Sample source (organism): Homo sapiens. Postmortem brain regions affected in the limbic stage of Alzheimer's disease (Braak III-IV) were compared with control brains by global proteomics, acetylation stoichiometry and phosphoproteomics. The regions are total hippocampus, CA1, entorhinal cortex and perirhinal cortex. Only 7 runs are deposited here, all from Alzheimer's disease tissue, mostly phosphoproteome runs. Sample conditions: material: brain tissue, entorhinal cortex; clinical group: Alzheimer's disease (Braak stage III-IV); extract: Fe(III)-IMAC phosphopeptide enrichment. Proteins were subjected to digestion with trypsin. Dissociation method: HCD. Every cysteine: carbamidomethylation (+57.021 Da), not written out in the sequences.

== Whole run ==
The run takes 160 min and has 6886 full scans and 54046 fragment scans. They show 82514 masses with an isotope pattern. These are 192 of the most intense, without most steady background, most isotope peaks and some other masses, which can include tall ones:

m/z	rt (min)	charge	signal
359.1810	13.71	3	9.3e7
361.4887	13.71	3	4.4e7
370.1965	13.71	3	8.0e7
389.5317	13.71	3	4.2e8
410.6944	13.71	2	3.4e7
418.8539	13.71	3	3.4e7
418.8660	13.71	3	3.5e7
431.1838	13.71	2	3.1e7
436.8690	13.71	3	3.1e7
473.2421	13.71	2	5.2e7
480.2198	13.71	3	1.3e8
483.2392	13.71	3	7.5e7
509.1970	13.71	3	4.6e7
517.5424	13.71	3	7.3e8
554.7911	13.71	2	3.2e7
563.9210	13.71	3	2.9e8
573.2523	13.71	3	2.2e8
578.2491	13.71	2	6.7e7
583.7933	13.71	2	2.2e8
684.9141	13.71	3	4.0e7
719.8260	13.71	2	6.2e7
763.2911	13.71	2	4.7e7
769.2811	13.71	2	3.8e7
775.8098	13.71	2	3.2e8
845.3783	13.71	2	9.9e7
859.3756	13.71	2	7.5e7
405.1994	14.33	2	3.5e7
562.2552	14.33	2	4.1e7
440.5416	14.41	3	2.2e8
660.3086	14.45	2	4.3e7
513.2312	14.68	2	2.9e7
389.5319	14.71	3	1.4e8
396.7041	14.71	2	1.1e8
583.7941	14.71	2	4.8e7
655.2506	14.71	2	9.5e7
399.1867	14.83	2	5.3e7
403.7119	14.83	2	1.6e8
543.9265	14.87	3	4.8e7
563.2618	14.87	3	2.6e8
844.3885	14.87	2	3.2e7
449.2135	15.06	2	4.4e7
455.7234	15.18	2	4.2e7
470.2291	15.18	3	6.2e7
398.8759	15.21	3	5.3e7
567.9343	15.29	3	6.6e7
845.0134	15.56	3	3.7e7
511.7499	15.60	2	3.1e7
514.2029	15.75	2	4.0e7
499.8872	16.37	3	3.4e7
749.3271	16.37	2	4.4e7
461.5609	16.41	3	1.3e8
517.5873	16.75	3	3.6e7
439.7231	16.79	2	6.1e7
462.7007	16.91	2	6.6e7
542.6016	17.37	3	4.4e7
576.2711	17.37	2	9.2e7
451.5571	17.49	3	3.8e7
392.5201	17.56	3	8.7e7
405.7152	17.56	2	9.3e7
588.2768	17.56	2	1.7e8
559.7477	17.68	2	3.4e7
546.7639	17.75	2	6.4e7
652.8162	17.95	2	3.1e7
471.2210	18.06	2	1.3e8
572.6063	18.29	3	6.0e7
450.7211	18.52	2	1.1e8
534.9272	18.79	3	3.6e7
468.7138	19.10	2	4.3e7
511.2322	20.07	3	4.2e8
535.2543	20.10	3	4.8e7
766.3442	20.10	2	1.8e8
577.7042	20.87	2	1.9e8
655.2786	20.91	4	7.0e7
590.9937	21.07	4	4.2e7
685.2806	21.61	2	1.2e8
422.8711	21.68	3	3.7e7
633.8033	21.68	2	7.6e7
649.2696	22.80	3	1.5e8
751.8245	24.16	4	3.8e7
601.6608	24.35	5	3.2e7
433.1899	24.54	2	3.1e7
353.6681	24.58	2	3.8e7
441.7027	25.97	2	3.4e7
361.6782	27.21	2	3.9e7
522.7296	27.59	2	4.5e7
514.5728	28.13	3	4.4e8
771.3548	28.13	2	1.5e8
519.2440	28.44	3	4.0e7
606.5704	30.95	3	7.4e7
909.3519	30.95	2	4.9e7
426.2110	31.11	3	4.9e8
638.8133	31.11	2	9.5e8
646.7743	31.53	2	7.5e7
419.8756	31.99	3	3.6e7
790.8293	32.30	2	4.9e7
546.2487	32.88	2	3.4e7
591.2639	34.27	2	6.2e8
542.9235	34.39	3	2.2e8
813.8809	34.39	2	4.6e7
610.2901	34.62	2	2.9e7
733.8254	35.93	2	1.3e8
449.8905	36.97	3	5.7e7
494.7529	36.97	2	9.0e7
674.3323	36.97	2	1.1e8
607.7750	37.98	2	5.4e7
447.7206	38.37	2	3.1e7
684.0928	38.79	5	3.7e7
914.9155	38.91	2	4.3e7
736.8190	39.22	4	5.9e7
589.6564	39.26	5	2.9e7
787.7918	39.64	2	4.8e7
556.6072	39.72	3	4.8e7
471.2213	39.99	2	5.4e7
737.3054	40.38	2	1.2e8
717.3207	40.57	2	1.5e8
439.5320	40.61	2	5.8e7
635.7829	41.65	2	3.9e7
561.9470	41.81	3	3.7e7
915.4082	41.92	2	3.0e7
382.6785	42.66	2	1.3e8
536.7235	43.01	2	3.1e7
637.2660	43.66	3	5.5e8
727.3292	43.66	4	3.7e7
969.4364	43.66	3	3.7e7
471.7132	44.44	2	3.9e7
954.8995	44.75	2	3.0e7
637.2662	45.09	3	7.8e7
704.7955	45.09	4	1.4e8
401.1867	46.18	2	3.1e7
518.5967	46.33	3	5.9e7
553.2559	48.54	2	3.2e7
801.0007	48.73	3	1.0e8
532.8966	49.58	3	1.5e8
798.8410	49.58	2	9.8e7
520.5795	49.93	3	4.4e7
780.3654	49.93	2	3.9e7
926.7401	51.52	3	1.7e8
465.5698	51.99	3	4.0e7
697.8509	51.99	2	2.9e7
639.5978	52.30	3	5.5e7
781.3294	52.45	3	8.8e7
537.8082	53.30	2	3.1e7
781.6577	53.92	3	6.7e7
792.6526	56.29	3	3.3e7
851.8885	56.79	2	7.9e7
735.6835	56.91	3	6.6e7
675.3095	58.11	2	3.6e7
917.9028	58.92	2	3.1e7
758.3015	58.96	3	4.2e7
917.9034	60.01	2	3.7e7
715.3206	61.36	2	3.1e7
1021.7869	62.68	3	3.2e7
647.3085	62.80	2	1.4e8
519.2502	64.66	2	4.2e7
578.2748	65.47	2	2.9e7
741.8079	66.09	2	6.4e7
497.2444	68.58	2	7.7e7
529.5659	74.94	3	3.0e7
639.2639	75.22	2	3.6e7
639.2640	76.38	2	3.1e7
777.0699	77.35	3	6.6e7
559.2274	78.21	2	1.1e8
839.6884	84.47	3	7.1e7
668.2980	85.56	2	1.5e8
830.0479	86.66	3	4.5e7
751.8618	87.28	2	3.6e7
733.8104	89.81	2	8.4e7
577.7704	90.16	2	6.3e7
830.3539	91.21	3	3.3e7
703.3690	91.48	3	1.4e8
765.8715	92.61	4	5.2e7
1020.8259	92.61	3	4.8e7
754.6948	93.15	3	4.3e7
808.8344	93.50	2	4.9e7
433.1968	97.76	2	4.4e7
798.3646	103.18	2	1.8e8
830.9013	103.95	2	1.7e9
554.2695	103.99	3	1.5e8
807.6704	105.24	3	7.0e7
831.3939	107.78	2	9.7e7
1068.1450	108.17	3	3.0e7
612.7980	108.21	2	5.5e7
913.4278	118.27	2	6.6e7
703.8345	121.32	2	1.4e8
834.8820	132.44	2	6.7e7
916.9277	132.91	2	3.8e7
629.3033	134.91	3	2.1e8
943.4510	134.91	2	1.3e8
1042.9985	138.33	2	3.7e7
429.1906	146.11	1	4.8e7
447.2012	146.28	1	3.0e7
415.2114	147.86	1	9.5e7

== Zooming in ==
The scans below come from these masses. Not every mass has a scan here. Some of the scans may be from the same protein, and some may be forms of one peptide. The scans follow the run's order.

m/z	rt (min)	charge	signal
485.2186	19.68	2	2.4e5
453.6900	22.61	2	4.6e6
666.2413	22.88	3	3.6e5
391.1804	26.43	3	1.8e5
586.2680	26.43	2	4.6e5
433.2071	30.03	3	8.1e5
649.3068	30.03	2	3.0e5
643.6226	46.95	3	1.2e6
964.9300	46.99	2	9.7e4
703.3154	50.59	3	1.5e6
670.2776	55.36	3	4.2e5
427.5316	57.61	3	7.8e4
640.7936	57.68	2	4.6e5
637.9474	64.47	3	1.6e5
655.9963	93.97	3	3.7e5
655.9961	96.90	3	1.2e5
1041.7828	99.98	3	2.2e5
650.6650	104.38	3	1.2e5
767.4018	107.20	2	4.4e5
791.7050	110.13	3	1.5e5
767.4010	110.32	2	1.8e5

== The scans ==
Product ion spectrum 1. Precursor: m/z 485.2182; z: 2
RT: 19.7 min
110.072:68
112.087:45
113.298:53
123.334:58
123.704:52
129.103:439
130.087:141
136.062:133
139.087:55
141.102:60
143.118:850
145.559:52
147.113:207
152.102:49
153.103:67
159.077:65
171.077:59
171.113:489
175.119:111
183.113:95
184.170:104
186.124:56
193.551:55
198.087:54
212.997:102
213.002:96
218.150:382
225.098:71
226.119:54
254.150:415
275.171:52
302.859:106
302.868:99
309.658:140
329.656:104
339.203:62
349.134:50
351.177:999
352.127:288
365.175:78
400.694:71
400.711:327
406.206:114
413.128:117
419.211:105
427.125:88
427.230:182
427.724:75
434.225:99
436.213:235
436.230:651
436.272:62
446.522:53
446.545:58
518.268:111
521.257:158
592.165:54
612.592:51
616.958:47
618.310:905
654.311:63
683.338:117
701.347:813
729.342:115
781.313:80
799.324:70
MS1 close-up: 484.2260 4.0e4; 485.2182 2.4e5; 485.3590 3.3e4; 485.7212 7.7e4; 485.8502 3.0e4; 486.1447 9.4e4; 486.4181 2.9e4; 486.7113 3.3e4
Interpretation: AVT(+79.97)PSSEAK 99%
Protein: Ataxin-2 (ATXN2, Q99700)
Labelled peaks: y1-H2O at 129.10 | y1-NH3 at 130.09 | a2 at 143.12 | y1 at 147.11 | b2-H2O at 153.10 | b2 at 171.11 | y2 at 218.15 | b3-H3PO4 at 254.15 | y6++ at 309.66 | y7-H3PO4++ at 351.18 | b3 at 352.13 | y8-H3PO4++ at 400.71 | y4 at 434.23 | parent-H3PO4++ at 436.23 | y5 at 521.26 | y6 at 618.31 | b7-H3PO4 at 654.31 | y7-H3PO4 at 701.35 | y7-H2O at 781.31 | y7 at 799.32

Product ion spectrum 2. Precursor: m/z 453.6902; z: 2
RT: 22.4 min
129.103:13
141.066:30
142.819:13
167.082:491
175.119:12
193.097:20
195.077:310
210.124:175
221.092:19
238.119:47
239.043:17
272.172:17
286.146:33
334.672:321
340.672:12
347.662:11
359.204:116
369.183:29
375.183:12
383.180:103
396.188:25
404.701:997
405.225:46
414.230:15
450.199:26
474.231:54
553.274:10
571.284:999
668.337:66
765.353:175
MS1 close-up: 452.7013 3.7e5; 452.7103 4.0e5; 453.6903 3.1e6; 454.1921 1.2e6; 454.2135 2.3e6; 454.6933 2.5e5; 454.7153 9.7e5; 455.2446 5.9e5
Interpretation: AS(+79.97)PPDSPR 99%
Protein: Regulating synaptic membrane exocytosis protein 1 (RIMS1, Q86UR5)
Labelled peaks: b2-H3PO4 at 141.07 | y1 at 175.12 | b3-H3PO4 at 238.12 | b2 at 239.04 | y2 at 272.17 | y5++ at 286.15 | y6++ at 334.67 | y3 at 359.20 | y7-H3PO4++ at 369.18 | parent-H3PO4++ at 404.70 | b5-H3PO4 at 450.20 | y4 at 474.23 | y5-H2O at 553.27 | y5 at 571.28 | y6 at 668.34

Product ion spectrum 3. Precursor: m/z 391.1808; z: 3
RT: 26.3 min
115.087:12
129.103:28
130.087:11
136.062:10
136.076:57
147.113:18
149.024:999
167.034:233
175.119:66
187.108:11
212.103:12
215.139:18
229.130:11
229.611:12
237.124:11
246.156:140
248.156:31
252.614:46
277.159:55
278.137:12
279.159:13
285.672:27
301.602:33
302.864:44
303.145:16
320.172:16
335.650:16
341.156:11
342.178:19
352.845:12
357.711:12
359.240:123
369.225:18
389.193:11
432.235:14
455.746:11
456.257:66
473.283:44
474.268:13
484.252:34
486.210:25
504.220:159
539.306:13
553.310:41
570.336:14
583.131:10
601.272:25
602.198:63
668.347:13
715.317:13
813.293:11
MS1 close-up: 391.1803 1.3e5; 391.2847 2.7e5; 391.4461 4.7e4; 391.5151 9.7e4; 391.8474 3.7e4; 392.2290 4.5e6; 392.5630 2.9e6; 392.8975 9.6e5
Interpretation: YRS(+79.97)DPNLAR 99%
Protein: Regulating synaptic membrane exocytosis protein 1 (RIMS1, Q86UR5) (or a close relative)
Labelled peaks: imm Y at 136.08 | y1 at 175.12 | y2-NH3 at 229.13 | y2 at 246.16 | b4-H3PO4++ at 252.61 | y5-NH3++ at 277.16 | y5++ at 285.67 | b4++ at 301.60 | b2-NH3 at 303.15 | b2 at 320.17 | y3 at 359.24 | b3-H3PO4 at 389.19 | y8-H3PO4++ at 455.75 | y4-NH3 at 456.26 | y4 at 473.28 | b4-H3PO4 at 504.22 | y5-NH3 at 553.31 | y5 at 570.34 | b5-H3PO4 at 601.27 | b4 at 602.20 | b6-H3PO4 at 715.32 | b6 at 813.29

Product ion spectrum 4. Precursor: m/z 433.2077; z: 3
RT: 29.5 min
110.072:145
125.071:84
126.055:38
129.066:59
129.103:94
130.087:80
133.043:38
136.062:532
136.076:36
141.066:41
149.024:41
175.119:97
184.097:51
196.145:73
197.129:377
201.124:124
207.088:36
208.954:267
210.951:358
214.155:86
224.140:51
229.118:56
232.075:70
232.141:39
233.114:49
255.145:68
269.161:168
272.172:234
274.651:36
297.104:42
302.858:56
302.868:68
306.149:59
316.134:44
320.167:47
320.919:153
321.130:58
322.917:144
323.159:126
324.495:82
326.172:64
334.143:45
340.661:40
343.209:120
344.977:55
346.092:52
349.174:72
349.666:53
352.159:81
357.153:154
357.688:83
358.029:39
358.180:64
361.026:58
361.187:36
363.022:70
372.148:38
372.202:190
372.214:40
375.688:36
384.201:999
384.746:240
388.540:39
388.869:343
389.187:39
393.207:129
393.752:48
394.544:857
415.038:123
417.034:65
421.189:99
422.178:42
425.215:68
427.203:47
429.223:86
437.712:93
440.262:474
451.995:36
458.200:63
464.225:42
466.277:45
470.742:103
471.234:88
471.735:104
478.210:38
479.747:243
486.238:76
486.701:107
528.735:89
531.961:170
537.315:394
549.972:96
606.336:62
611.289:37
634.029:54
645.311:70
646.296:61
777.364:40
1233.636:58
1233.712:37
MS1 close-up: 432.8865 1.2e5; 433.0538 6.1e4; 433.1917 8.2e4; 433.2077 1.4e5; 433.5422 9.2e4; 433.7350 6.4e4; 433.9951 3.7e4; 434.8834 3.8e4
Interpretation: QLTNHS(+79.97)PPAPR 99%
Protein: Regulating synaptic membrane exocytosis protein 1 (RIMS1, Q86UR5)
Labelled peaks: imm H at 110.07 | y1 at 175.12 | a2 at 214.16 | b2-H2O at 224.14 | y2-NH3 at 255.15 | y5++ at 269.16 | y2 at 272.17 | b3-NH3 at 326.17 | y3 at 343.21 | b6-H2O++ at 372.15 | y7-H3PO4++ at 372.20 | y7++ at 421.19 | parent-H2O+++ at 427.20 | y4 at 440.26 | b8++ at 478.21 | y9-H3PO4++ at 479.75 | y9++ at 528.74 | y5 at 537.32 | y6-H3PO4 at 606.34

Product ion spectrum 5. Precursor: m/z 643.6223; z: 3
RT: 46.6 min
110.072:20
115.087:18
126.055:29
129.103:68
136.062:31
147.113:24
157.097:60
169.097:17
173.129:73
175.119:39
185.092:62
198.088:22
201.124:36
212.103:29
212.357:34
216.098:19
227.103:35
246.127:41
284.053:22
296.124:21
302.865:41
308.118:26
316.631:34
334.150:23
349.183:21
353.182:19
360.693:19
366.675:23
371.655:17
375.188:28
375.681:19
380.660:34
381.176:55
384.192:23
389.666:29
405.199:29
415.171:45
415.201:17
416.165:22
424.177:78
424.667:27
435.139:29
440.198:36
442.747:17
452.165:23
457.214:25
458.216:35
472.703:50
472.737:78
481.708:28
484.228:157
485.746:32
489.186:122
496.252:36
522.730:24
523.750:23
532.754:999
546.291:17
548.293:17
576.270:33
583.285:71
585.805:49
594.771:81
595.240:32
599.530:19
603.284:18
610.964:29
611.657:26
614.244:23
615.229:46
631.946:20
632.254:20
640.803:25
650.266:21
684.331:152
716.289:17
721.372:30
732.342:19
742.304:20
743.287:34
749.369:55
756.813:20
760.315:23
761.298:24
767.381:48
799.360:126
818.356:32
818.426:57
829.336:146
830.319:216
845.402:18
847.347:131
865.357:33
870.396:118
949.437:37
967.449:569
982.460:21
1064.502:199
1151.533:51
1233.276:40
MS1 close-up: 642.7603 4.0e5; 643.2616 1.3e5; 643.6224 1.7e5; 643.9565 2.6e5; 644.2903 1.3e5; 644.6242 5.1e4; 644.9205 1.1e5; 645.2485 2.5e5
Interpretation: QRS(+79.97)PTQSPPADTSFSSR 99%
Protein: Regulating synaptic membrane exocytosis protein 1 (RIMS1, Q86UR5)
Labelled peaks: int(SP-CO) at 157.10 | int(PA) at 169.10 | y1 at 175.12 | int(SP) at 185.09 | int(QS-H2O) at 198.09 | int(QS) at 216.10 | b5-H2O++ at 316.63 | y3 at 349.18 | int(SPPA) at 353.18 | b6-H2O++ at 380.66 | int(PPAD) at 381.18 | b7-H3PO4++ at 384.19 | b6++ at 389.67 | b7-NH3++ at 424.67 | b3-NH3 at 435.14 | b3 at 452.17 | b8-H2O++ at 472.70 | b8++ at 481.71 | y9++ at 484.23 | y4 at 496.25 | y10-H2O++ at 523.75 | y10++ at 532.75 | y11++ at 576.27 | y5 at 583.29 | parent-H3PO4+++ at 610.96 | b5-H2O at 632.25 | b5 at 650.27 | y6 at 684.33 | b6-H2O at 760.32 | b6-NH3 at 761.30 | b7-H3PO4 at 767.38 | y7 at 799.36 | b7-H2O at 847.35 | b7 at 865.36 | y8 at 870.40 | y9-H2O at 949.44 | y9 at 967.45 | y10 at 1064.50 | y11 at 1151.53

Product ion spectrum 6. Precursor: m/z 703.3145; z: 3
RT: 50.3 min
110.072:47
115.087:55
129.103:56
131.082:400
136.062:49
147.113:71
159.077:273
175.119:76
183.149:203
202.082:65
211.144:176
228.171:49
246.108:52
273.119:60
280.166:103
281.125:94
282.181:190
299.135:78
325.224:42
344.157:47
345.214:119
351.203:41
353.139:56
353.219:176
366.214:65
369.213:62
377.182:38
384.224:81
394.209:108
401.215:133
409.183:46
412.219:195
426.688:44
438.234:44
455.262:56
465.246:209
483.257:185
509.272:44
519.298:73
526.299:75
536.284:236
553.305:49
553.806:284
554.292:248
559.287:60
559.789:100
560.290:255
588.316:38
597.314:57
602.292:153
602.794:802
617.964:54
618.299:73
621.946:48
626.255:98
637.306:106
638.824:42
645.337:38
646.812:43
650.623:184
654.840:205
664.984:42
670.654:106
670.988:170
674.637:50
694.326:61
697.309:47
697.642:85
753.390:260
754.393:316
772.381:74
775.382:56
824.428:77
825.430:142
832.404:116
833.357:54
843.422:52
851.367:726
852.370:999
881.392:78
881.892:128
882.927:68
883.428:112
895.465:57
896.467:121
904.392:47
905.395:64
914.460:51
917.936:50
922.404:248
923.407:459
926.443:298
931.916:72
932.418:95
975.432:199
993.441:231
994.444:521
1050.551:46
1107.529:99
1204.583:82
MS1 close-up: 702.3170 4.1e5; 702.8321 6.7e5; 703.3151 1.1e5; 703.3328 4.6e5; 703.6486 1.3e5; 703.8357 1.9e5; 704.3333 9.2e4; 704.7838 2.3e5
Interpretation: SASTNCLRPDTSLHS(+79.97)PER 85% / SASTNCLRPDT(+79.97)SLHSPER 5%
The fragments leave the site open.
Protein: Regulating synaptic membrane exocytosis protein 1 (RIMS1, Q86UR5)
Labelled peaks under the best match: imm H at 110.07 | a2 at 131.08 | b2 at 159.08 | y1 at 175.12 | b3 at 246.11 | y5++ at 353.14 | y3 at 401.22 | y11-H3PO4++ at 638.82 | y16+++ at 650.62 | parent-H3PO4+++ at 670.65 | parent-H3PO4+++ 13C at 670.99 | parent-H2O+++ at 697.31 | parent-NH3+++ at 697.64 | y13-H3PO4++ at 775.38 | y14-H3PO4++ at 832.40 | y14++ at 881.39 | y14++ 13C at 881.89 | y15-H3PO4++ at 882.93 | y15-H3PO4++ 13C at 883.43 | y7 at 905.40 | y15-NH3++ at 923.41 | y16-H3PO4++ at 926.44 | y15++ at 931.92 | y15++ 13C at 932.42 | y16++ at 975.43

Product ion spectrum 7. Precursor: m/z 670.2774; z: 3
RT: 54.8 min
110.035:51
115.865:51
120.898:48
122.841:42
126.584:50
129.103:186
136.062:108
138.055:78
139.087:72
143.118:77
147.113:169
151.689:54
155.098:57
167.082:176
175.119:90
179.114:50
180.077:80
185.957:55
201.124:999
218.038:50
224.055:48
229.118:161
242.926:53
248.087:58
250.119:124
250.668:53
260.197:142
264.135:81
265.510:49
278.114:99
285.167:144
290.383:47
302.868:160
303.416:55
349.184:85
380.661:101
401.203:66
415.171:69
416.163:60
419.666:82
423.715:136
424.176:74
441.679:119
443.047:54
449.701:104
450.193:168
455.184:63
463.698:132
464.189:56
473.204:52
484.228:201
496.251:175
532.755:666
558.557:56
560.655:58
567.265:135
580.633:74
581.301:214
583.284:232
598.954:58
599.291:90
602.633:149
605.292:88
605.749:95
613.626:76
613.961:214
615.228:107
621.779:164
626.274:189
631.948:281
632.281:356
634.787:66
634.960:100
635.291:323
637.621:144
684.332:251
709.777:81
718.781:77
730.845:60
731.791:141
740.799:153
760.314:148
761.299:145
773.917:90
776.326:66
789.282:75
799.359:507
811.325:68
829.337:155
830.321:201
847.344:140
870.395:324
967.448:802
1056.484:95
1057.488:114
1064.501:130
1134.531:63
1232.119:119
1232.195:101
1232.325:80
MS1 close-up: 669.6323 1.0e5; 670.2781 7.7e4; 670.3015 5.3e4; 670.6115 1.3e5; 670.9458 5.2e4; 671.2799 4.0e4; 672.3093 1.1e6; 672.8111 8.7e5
Compared with scan 5, this peptide measures about 79.97 Da heavier. Shared peaks include that scan's y5, y6, y7, y8, y9, y9++, y10 and y10++.
Interpretation: QRS(+79.97)PTQS(+79.97)PPADTSFSSR 90%
Protein: Regulating synaptic membrane exocytosis protein 1 (RIMS1, Q86UR5)
Labelled peaks: y1 at 175.12 | b2 at 285.17 | y3 at 349.18 | b6-H2O++ at 380.66 | y9++ at 484.23 | y4 at 496.25 | y10++ at 532.76 | y11-H3PO4++ at 567.27 | y5 at 583.28 | parent-H3PO4+++ at 637.62 | y6 at 684.33 | b6-H2O at 760.31 | b6-NH3 at 761.30 | y7 at 799.36 | b7-H3PO4 at 847.34 | y8 at 870.40 | y9 at 967.45 | y10 at 1064.50

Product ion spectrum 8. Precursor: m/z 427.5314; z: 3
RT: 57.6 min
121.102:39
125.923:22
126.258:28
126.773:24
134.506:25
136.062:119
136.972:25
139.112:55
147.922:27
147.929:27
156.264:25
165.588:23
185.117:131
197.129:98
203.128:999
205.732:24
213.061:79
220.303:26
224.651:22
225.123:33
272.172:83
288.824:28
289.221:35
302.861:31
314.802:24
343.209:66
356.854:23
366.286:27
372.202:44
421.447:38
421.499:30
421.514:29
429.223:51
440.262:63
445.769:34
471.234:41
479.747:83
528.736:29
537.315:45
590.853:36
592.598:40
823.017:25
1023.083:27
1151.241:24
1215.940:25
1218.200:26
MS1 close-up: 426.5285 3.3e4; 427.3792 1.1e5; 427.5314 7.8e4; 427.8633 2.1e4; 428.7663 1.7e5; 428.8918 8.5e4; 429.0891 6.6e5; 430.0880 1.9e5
Against scan 4, this peptide measures about 17.03 Da lighter. Recurring here: that scan's y2, y3, y4, y5 and y9++.
Interpretation: (-17.03)-QLTNHS(+79.97)PPAPR 99%
Protein: Regulating synaptic membrane exocytosis protein 1 (RIMS1, Q86UR5)
Labelled peaks: a2 at 197.13 | b2 at 225.12 | y2 at 272.17 | y3 at 343.21 | y7-H3PO4++ at 372.20 | y8-H3PO4++ at 429.22 | y4 at 440.26 | y9-H3PO4++ at 479.75 | y9++ at 528.74 | y5 at 537.32

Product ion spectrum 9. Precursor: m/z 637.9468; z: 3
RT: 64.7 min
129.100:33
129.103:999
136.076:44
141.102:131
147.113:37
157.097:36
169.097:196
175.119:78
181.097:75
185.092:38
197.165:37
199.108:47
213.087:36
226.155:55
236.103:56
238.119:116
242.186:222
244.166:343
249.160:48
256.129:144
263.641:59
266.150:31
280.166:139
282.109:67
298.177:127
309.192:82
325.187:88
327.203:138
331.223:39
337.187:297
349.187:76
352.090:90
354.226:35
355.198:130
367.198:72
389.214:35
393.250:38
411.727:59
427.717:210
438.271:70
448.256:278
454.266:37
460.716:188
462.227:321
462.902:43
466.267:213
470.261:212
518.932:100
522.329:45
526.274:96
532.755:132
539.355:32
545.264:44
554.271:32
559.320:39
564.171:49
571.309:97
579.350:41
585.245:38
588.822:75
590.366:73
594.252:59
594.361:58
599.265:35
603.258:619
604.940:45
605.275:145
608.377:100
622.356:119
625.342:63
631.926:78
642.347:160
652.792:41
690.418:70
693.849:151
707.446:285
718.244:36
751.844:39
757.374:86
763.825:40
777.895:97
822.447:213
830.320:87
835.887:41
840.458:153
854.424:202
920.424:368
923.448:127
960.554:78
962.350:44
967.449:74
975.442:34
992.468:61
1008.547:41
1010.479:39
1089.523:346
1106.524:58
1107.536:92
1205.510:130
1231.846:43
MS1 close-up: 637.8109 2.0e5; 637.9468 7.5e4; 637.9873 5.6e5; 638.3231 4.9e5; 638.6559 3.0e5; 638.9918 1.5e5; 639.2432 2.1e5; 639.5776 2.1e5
Against scan 5, this peptide measures about 17.03 Da lighter. Shared peaks include that scan's y1, y3, y9 and y10++.
Interpretation: (-17.03)-QRSPTQS(+79.97)PPADTSFSSR 60% / (-17.03)-QRS(+79.97)PTQSPPADTSFSSR 20% / (-17.03)-QRSPT(+79.97)QSPPADTSFSSR 10%
The fragments leave the site open.
Protein: Regulating synaptic membrane exocytosis protein 1 (RIMS1, Q86UR5)
Labelled peaks under the best match: y1 at 175.12 | y3 at 349.19 | y10++ at 532.76 | parent-H3PO4+++ at 605.28 | b7-H2O at 830.32 | y9 at 967.45

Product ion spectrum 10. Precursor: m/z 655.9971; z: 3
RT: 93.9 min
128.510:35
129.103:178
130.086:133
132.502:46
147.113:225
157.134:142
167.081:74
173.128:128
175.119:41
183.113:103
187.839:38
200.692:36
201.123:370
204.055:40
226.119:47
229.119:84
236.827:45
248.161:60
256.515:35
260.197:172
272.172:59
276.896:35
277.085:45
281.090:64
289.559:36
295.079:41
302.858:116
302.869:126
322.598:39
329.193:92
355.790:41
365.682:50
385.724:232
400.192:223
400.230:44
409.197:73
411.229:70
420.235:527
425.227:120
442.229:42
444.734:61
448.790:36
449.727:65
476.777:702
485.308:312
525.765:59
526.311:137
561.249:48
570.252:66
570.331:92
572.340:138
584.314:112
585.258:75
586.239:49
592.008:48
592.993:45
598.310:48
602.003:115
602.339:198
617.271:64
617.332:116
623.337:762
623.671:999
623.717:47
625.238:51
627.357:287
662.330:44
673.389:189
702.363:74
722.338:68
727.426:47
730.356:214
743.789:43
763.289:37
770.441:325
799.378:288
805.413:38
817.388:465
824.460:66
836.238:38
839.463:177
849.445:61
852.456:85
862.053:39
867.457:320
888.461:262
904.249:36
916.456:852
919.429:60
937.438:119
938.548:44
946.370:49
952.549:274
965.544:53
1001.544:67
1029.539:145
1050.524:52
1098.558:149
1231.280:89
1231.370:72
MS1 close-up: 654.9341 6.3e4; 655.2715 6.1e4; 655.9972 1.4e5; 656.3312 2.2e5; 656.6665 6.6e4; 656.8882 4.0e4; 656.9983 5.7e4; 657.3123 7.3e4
Interpretation: M(+15.99)ERPSISVIS(+79.97)PTSPGALK 99%
Protein: Regulating synaptic membrane exocytosis protein 1 (RIMS1, Q86UR5)
Labelled peaks: y1-H2O at 129.10 | y1-NH3 at 130.09 | y1 at 147.11 | int(SI-CO) at 173.13 | int(SI-H2O) at 183.11 | int(SI) at 201.12 | int(PGA) at 226.12 | y2 at 260.20 | b2 at 277.09 | int(IS(+79.97)) at 281.09 | b6++ at 365.68 | y8++ at 385.72 | b7-H2O++ at 400.19 | b7++ at 409.20 | y9-H3PO4++ at 420.24 | b8-H2O++ at 449.73 | y10-H3PO4++ at 476.78 | y5 at 485.31 | y10++ at 525.77 | y11-H3PO4++ at 526.31 | y6 at 572.34 | b11-H3PO4++ at 598.31 | b5 at 617.27 | parent-H3PO4+++ at 623.34 | parent-H3PO4+++ 13C at 623.67 | y7 at 673.39 | a6 at 702.36 | b6 at 730.36 | y8 at 770.44 | b7-H2O at 799.38 | b7 at 817.39 | y9-H3PO4 at 839.46 | b8-CH4SO at 852.46 | a8 at 888.46 | b8 at 916.46 | y9-H2O at 919.43 | y9 at 937.44 | y10-H3PO4 at 952.55 | b9-CH4SO at 965.54 | a9 at 1001.54 | b9 at 1029.54 | y10 at 1050.52 | b10-H3PO4 at 1098.56

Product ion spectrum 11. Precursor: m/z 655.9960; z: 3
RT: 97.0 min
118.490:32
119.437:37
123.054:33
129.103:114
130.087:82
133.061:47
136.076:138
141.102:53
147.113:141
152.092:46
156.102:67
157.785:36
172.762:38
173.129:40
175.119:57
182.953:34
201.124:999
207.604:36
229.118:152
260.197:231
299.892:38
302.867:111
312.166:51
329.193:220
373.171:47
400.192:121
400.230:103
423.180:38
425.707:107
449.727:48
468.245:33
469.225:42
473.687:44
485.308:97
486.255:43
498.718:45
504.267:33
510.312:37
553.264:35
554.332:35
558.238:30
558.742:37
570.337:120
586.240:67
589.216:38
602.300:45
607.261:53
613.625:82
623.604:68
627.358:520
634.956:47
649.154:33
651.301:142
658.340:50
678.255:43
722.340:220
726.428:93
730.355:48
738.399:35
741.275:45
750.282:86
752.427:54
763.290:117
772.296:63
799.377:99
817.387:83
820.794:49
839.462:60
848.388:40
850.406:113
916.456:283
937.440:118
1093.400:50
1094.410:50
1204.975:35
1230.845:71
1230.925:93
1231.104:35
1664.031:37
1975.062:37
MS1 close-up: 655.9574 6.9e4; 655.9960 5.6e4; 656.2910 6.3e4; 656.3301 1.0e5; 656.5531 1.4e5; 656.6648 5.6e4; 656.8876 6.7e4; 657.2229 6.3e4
Same precursor as scan 10, but 3 min later. A modification may sit on another residue here, which would move the fragments between the two sites. The peaks in common include that scan's b6, b7, b8, y1, y2, y5 and y9.
Interpretation: M(+15.99)ERPSISVISPTS(+79.97)PGALK 90% / M(+15.99)ERPSISVISPT(+79.97)SPGALK 5%
The fragments leave the site open.
Protein: Regulating synaptic membrane exocytosis protein 1 (RIMS1, Q86UR5)
Labelled peaks under the best match: y1-H2O at 129.10 | y1-NH3 at 130.09 | y1 at 147.11 | y2 at 260.20 | b7-H2O++ at 400.19 | y8++ at 425.71 | b8-H2O++ at 449.73 | y9++ at 469.23 | y5 at 485.31 | y6-H3PO4 at 554.33 | b6 at 730.36 | y8-H3PO4 at 752.43 | b7-H2O at 799.38 | b7 at 817.39 | y9-H3PO4 at 839.46 | y8 at 850.41 | b8 at 916.46 | y9 at 937.44

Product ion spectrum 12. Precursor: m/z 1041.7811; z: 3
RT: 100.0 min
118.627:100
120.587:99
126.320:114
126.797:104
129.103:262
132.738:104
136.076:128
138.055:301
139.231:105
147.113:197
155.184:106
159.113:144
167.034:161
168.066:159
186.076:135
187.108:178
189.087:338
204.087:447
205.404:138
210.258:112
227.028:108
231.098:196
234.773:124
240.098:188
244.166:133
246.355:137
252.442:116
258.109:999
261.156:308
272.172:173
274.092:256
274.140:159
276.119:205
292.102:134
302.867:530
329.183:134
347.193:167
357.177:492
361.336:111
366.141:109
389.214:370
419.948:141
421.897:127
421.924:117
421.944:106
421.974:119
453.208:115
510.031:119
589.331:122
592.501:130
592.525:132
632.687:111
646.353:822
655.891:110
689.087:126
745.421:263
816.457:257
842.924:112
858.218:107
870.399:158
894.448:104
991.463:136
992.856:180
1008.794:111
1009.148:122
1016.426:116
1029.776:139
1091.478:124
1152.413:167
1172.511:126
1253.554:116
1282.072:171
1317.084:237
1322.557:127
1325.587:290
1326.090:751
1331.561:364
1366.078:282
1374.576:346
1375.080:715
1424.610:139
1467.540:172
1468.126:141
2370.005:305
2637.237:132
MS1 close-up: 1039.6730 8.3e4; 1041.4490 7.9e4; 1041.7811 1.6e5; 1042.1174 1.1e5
Interpretation: STSVSGEMYTLEHNDGSQS(+79.97)DTAVGTVGAGGK at M+1 65% / STSVSGEMYTLEHNDGS(+79.97)QSDTAVGTVGAGGK at M+1 30% / STSVSGEMYTLEHNDGSQSDT(+79.97)AVGTVGAGGK at M+1 5%
The fragments leave the site open.
Protein: Regulating synaptic membrane exocytosis protein 1 (RIMS1, Q86UR5)
Labelled peaks under the best match: y1-H2O at 129.10 | imm Y at 136.08 | y1 at 147.11 | y2-NH3 at 187.11 | b2 at 189.09 | b3-H2O at 258.11 | y3 at 261.16 | int(SVS) at 274.14 | b3 at 276.12 | int(TAVG) at 329.18 | b4-H2O at 357.18 | y5 at 389.21 | y7 at 589.33 | y8 at 646.35 | y9 at 745.42 | y10 at 816.46 | y19-H3PO4++ at 870.40 | y21-H3PO4++ at 991.46 | parent-H3PO4+++ at 1008.79 | y23++ at 1172.51 | y25-H3PO4++ at 1253.55 | y26-H3PO4++ at 1282.07 | y26-NH3++ at 1322.56 | y27-H3PO4++ at 1325.59 | y27-H3PO4++ 13C at 1326.09 | y27++ at 1374.58 | y27++ 13C at 1375.08

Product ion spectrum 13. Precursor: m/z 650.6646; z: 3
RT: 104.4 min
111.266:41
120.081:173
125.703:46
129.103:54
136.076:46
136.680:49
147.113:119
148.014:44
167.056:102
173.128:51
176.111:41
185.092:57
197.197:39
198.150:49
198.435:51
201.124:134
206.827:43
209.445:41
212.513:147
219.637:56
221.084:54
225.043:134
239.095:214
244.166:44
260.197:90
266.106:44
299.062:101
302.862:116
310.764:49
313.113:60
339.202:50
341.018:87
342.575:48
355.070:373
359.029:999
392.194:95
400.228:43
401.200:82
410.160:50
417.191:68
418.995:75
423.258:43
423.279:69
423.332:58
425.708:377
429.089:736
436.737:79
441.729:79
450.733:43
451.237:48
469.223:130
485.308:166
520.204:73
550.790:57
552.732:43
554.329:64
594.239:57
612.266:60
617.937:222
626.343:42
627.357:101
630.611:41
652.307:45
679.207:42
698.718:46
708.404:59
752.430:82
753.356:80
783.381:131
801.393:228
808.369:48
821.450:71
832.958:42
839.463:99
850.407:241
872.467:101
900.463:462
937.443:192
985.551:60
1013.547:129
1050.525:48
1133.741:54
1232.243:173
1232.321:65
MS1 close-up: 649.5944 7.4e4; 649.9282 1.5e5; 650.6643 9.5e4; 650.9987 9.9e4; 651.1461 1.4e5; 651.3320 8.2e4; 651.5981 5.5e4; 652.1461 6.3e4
Compared with scan 11, the neutral mass is about 15.99 Da lighter. Recurring here: scan 11's y1, y2, y5, y8, y8++, y9 and y9++. Moved by the same mass: that scan's b7 to 801.39, b8 to 900.46.
Interpretation: MERPSISVISPTS(+79.97)PGALK 98%
Protein: Regulating synaptic membrane exocytosis protein 1 (RIMS1, Q86UR5)
Labelled peaks: y1-H2O at 129.10 | y1 at 147.11 | y2 at 260.20 | int(PGAL) at 339.20 | b7-H2O++ at 392.19 | b7++ at 401.20 | b3 at 417.19 | y8++ at 425.71 | b8-H2O++ at 441.73 | b8++ at 450.73 | b8++ 13C at 451.24 | y9++ at 469.22 | y5 at 485.31 | b10++ at 550.79 | y6-H3PO4 at 554.33 | y6 at 652.31 | y8-H3PO4 at 752.43 | y7 at 753.36 | b7-H2O at 783.38 | b7 at 801.39 | y9-H3PO4 at 839.46 | y8 at 850.41 | a8 at 872.47 | b8 at 900.46 | y9 at 937.44 | a9 at 985.55 | b9 at 1013.55 | y10 at 1050.53

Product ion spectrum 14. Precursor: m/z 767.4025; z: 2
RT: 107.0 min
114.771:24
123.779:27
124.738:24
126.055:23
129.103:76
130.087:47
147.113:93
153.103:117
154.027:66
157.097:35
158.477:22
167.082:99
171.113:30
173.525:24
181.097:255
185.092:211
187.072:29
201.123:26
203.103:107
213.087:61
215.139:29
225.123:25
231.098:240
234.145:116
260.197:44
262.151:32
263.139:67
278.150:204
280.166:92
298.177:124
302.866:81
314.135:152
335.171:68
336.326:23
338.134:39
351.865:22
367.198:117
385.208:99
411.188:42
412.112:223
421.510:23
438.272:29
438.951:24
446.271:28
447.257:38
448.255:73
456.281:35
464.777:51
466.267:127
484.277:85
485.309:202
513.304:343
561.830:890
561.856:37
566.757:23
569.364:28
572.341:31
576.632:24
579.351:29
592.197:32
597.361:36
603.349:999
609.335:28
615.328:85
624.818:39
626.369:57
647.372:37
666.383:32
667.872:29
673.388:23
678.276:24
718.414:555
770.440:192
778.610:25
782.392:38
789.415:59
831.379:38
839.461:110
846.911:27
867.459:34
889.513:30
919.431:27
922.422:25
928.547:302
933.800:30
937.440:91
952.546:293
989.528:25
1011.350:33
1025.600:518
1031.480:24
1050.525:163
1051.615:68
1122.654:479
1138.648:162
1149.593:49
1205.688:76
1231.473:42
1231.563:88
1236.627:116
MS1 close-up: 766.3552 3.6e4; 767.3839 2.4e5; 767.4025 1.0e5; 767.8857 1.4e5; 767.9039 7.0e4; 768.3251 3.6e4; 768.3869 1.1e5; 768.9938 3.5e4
Relative to scan 13, this peptide measures about 416.18 Da lighter. Shared peaks include that scan's y1, y2, y5, y9 and y10. Shifted by that mass: scan 13's b7 to 385.21 (b4 here), b8 to 484.28 (b5 here), b9 to 597.36 (b6 here).
Interpretation: PSISVIS(+79.97)PTSPGALK 99%
Protein: Regulating synaptic membrane exocytosis protein 1 (RIMS1, Q86UR5)
Labelled peaks: y1-H2O at 129.10 | y1-NH3 at 130.09 | y1 at 147.11 | a2 at 157.10 | b2-H2O at 167.08 | b2 at 185.09 | y2 at 260.20 | b3-H2O at 280.17 | b3 at 298.18 | b4-H2O at 367.20 | b4 at 385.21 | a5 at 456.28 | b5-H2O at 466.27 | b5 at 484.28 | y5 at 485.31 | a6 at 569.36 | y6 at 572.34 | b6-H2O at 579.35 | b6 at 597.36 | y13-H3PO4++ at 626.37 | b7-H3PO4 at 666.38 | y7 at 673.39 | parent-H3PO4++ at 718.41 | y8 at 770.44 | y9-H3PO4 at 839.46 | y9-H2O at 919.43 | y9 at 937.44 | y10-H3PO4 at 952.55 | b10-H2O at 1031.48 | y10 at 1050.53 | y11-H3PO4 at 1051.62 | y12-H3PO4 at 1138.65 | y11 at 1149.59 | y12 at 1236.63

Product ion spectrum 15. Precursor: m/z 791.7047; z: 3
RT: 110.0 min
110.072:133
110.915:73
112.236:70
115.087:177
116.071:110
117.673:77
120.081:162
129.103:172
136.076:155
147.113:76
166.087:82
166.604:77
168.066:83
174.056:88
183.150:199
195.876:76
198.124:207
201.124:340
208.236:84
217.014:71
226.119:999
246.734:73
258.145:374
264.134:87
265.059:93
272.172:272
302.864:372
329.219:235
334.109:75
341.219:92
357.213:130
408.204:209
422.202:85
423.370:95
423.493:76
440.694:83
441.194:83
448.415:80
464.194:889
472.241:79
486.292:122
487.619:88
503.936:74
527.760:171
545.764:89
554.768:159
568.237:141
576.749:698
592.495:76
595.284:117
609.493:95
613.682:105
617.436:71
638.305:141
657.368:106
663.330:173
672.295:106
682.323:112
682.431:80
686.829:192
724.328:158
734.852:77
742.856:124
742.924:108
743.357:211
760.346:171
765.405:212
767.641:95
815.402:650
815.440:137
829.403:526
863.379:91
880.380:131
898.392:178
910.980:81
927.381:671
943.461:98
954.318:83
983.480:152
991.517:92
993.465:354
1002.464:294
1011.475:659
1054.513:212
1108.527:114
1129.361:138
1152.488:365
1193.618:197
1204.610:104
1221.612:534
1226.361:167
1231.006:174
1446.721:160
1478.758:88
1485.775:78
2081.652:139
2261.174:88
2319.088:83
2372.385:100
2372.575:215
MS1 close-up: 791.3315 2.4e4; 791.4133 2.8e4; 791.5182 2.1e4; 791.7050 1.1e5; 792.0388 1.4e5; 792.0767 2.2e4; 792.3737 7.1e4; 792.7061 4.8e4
Interpretation: LQTHDESSLPLPQPS(+79.97)PFM(+15.99)PR 90%
Protein: Regulating synaptic membrane exocytosis protein 1 (RIMS1, Q86UR5)
Labelled peaks: imm H at 110.07 | imm F at 120.08 | int(PQ-CO) at 198.12 | int(SL) at 201.12 | int(PQ) at 226.12 | int(PS(+79.97)) at 265.06 | y2 at 272.17 | b8-H2O++ at 440.69 | b8-H2O++ 13C at 441.19 | y7++ at 464.19 | y9-H3PO4++ at 527.76 | b10-H2O++ at 545.76 | b10++ at 554.77 | y9-NH3++ at 568.24 | y9++ at 576.75 | b5 at 595.28 | y5 at 663.33 | b6 at 724.33 | y7-H3PO4 at 829.40 | y7-CH4SO at 863.38 | b8-H2O at 880.38 | b8 at 898.39 | y7 at 927.38 | a9 at 983.48 | b9-H2O at 993.47 | b9 at 1011.48 | y9-H3PO4 at 1054.51 | b10 at 1108.53 | y9 at 1152.49 | a11 at 1193.62 | b11 at 1221.61 | b13 at 1446.72

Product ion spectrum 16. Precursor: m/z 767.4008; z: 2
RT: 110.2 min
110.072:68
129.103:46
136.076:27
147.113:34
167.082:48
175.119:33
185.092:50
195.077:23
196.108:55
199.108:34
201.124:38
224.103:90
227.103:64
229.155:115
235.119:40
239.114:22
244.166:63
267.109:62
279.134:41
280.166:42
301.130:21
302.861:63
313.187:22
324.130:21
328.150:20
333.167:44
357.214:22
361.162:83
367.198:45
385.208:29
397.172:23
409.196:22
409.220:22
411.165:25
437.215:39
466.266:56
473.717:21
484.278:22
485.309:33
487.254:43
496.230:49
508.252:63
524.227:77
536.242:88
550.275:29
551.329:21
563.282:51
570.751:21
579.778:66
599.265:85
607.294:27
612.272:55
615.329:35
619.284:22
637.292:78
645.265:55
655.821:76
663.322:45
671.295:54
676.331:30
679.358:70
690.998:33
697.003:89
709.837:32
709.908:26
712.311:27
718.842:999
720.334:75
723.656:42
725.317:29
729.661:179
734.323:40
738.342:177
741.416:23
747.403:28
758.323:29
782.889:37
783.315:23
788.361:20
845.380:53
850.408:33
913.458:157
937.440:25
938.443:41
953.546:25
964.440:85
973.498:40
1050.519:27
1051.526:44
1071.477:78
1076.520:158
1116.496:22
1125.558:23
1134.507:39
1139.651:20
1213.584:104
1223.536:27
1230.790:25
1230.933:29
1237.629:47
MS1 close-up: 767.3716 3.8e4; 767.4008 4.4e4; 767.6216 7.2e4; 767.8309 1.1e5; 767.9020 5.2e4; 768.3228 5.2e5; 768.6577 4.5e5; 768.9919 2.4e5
The same precursor as scan 14, but 3 min later. A modification may sit on another residue here, which would move the fragments between the two sites. The peaks in common include that scan's b2, b4, b5, y1, y5, y9 and y10.
Interpretation: PSISVISPTS(+79.97)PGALK 60% / PSISVIS(+79.97)PTSPGALK 15% / PSISVISPT(+79.97)SPGALK 10% / none of these 15%
The fragments leave the site open.
Protein: Regulating synaptic membrane exocytosis protein 1 (RIMS1, Q86UR5)
Labelled peaks under the best match: y1-H2O at 129.10 | y1 at 147.11 | b2-H2O at 167.08 | b2 at 185.09 | b3-H2O at 280.17 | a4 at 357.21 | b4-H2O at 367.20 | b4 at 385.21 | b5-H2O at 466.27 | b5 at 484.28 | y5 at 485.31 | y8 at 850.41 | y9 at 937.44 | y10 at 1050.52

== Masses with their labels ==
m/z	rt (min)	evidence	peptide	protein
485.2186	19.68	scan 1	AVT(+79.97)PSSEAK	ATXN2
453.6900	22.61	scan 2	AS(+79.97)PPDSPR	RIMS1
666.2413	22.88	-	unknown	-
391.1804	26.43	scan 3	YRS(+79.97)DPNLAR	RIMS1 (or a close relative)
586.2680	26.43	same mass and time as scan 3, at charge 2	YRS(+79.97)DPNLAR	RIMS1 (or a close relative)
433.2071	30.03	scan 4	QLTNHS(+79.97)PPAPR	RIMS1
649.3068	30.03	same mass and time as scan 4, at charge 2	QLTNHS(+79.97)PPAPR	RIMS1
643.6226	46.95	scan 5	QRS(+79.97)PTQSPPADTSFSSR	RIMS1
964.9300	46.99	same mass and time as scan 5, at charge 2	QRS(+79.97)PTQSPPADTSFSSR	RIMS1
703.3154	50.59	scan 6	SASTNCLRPDTSLHS(+79.97)PER (site uncertain)	RIMS1
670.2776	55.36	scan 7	QRS(+79.97)PTQS(+79.97)PPADTSFSSR	RIMS1
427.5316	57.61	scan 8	(-17.03)-QLTNHS(+79.97)PPAPR	RIMS1
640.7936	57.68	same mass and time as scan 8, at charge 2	(-17.03)-QLTNHS(+79.97)PPAPR	RIMS1
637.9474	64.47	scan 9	(-17.03)-QRSPTQS(+79.97)PPADTSFSSR (site uncertain)	RIMS1
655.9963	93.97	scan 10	M(+15.99)ERPSISVIS(+79.97)PTSPGALK	RIMS1
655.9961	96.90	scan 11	M(+15.99)ERPSISVISPTS(+79.97)PGALK (site uncertain)	RIMS1
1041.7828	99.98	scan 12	STSVSGEMYTLEHNDGSQS(+79.97)DTAVGTVGAGGK at M+1 (site uncertain)	RIMS1
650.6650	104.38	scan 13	MERPSISVISPTS(+79.97)PGALK	RIMS1
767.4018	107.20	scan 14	PSISVIS(+79.97)PTSPGALK	RIMS1
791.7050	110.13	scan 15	LQTHDESSLPLPQPS(+79.97)PFM(+15.99)PR	RIMS1
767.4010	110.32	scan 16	PSISVISPTS(+79.97)PGALK (site uncertain)	RIMS1

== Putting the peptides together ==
- Scans 2, 3, 4, 5, 6, 7, 8, 9, 10, 11, 12, 13, 14, 15 and 16: 9 peptides of Regulating synaptic membrane exocytosis protein 1 (RIMS1, Q86UR5). These scans cover residues 355-363, 419-426, 443-453, 719-736, 867-886, 1114-1131, 1250-1266 and 1398-1428 of its 1692 residues. 1 of the peptides could also come from a close relative.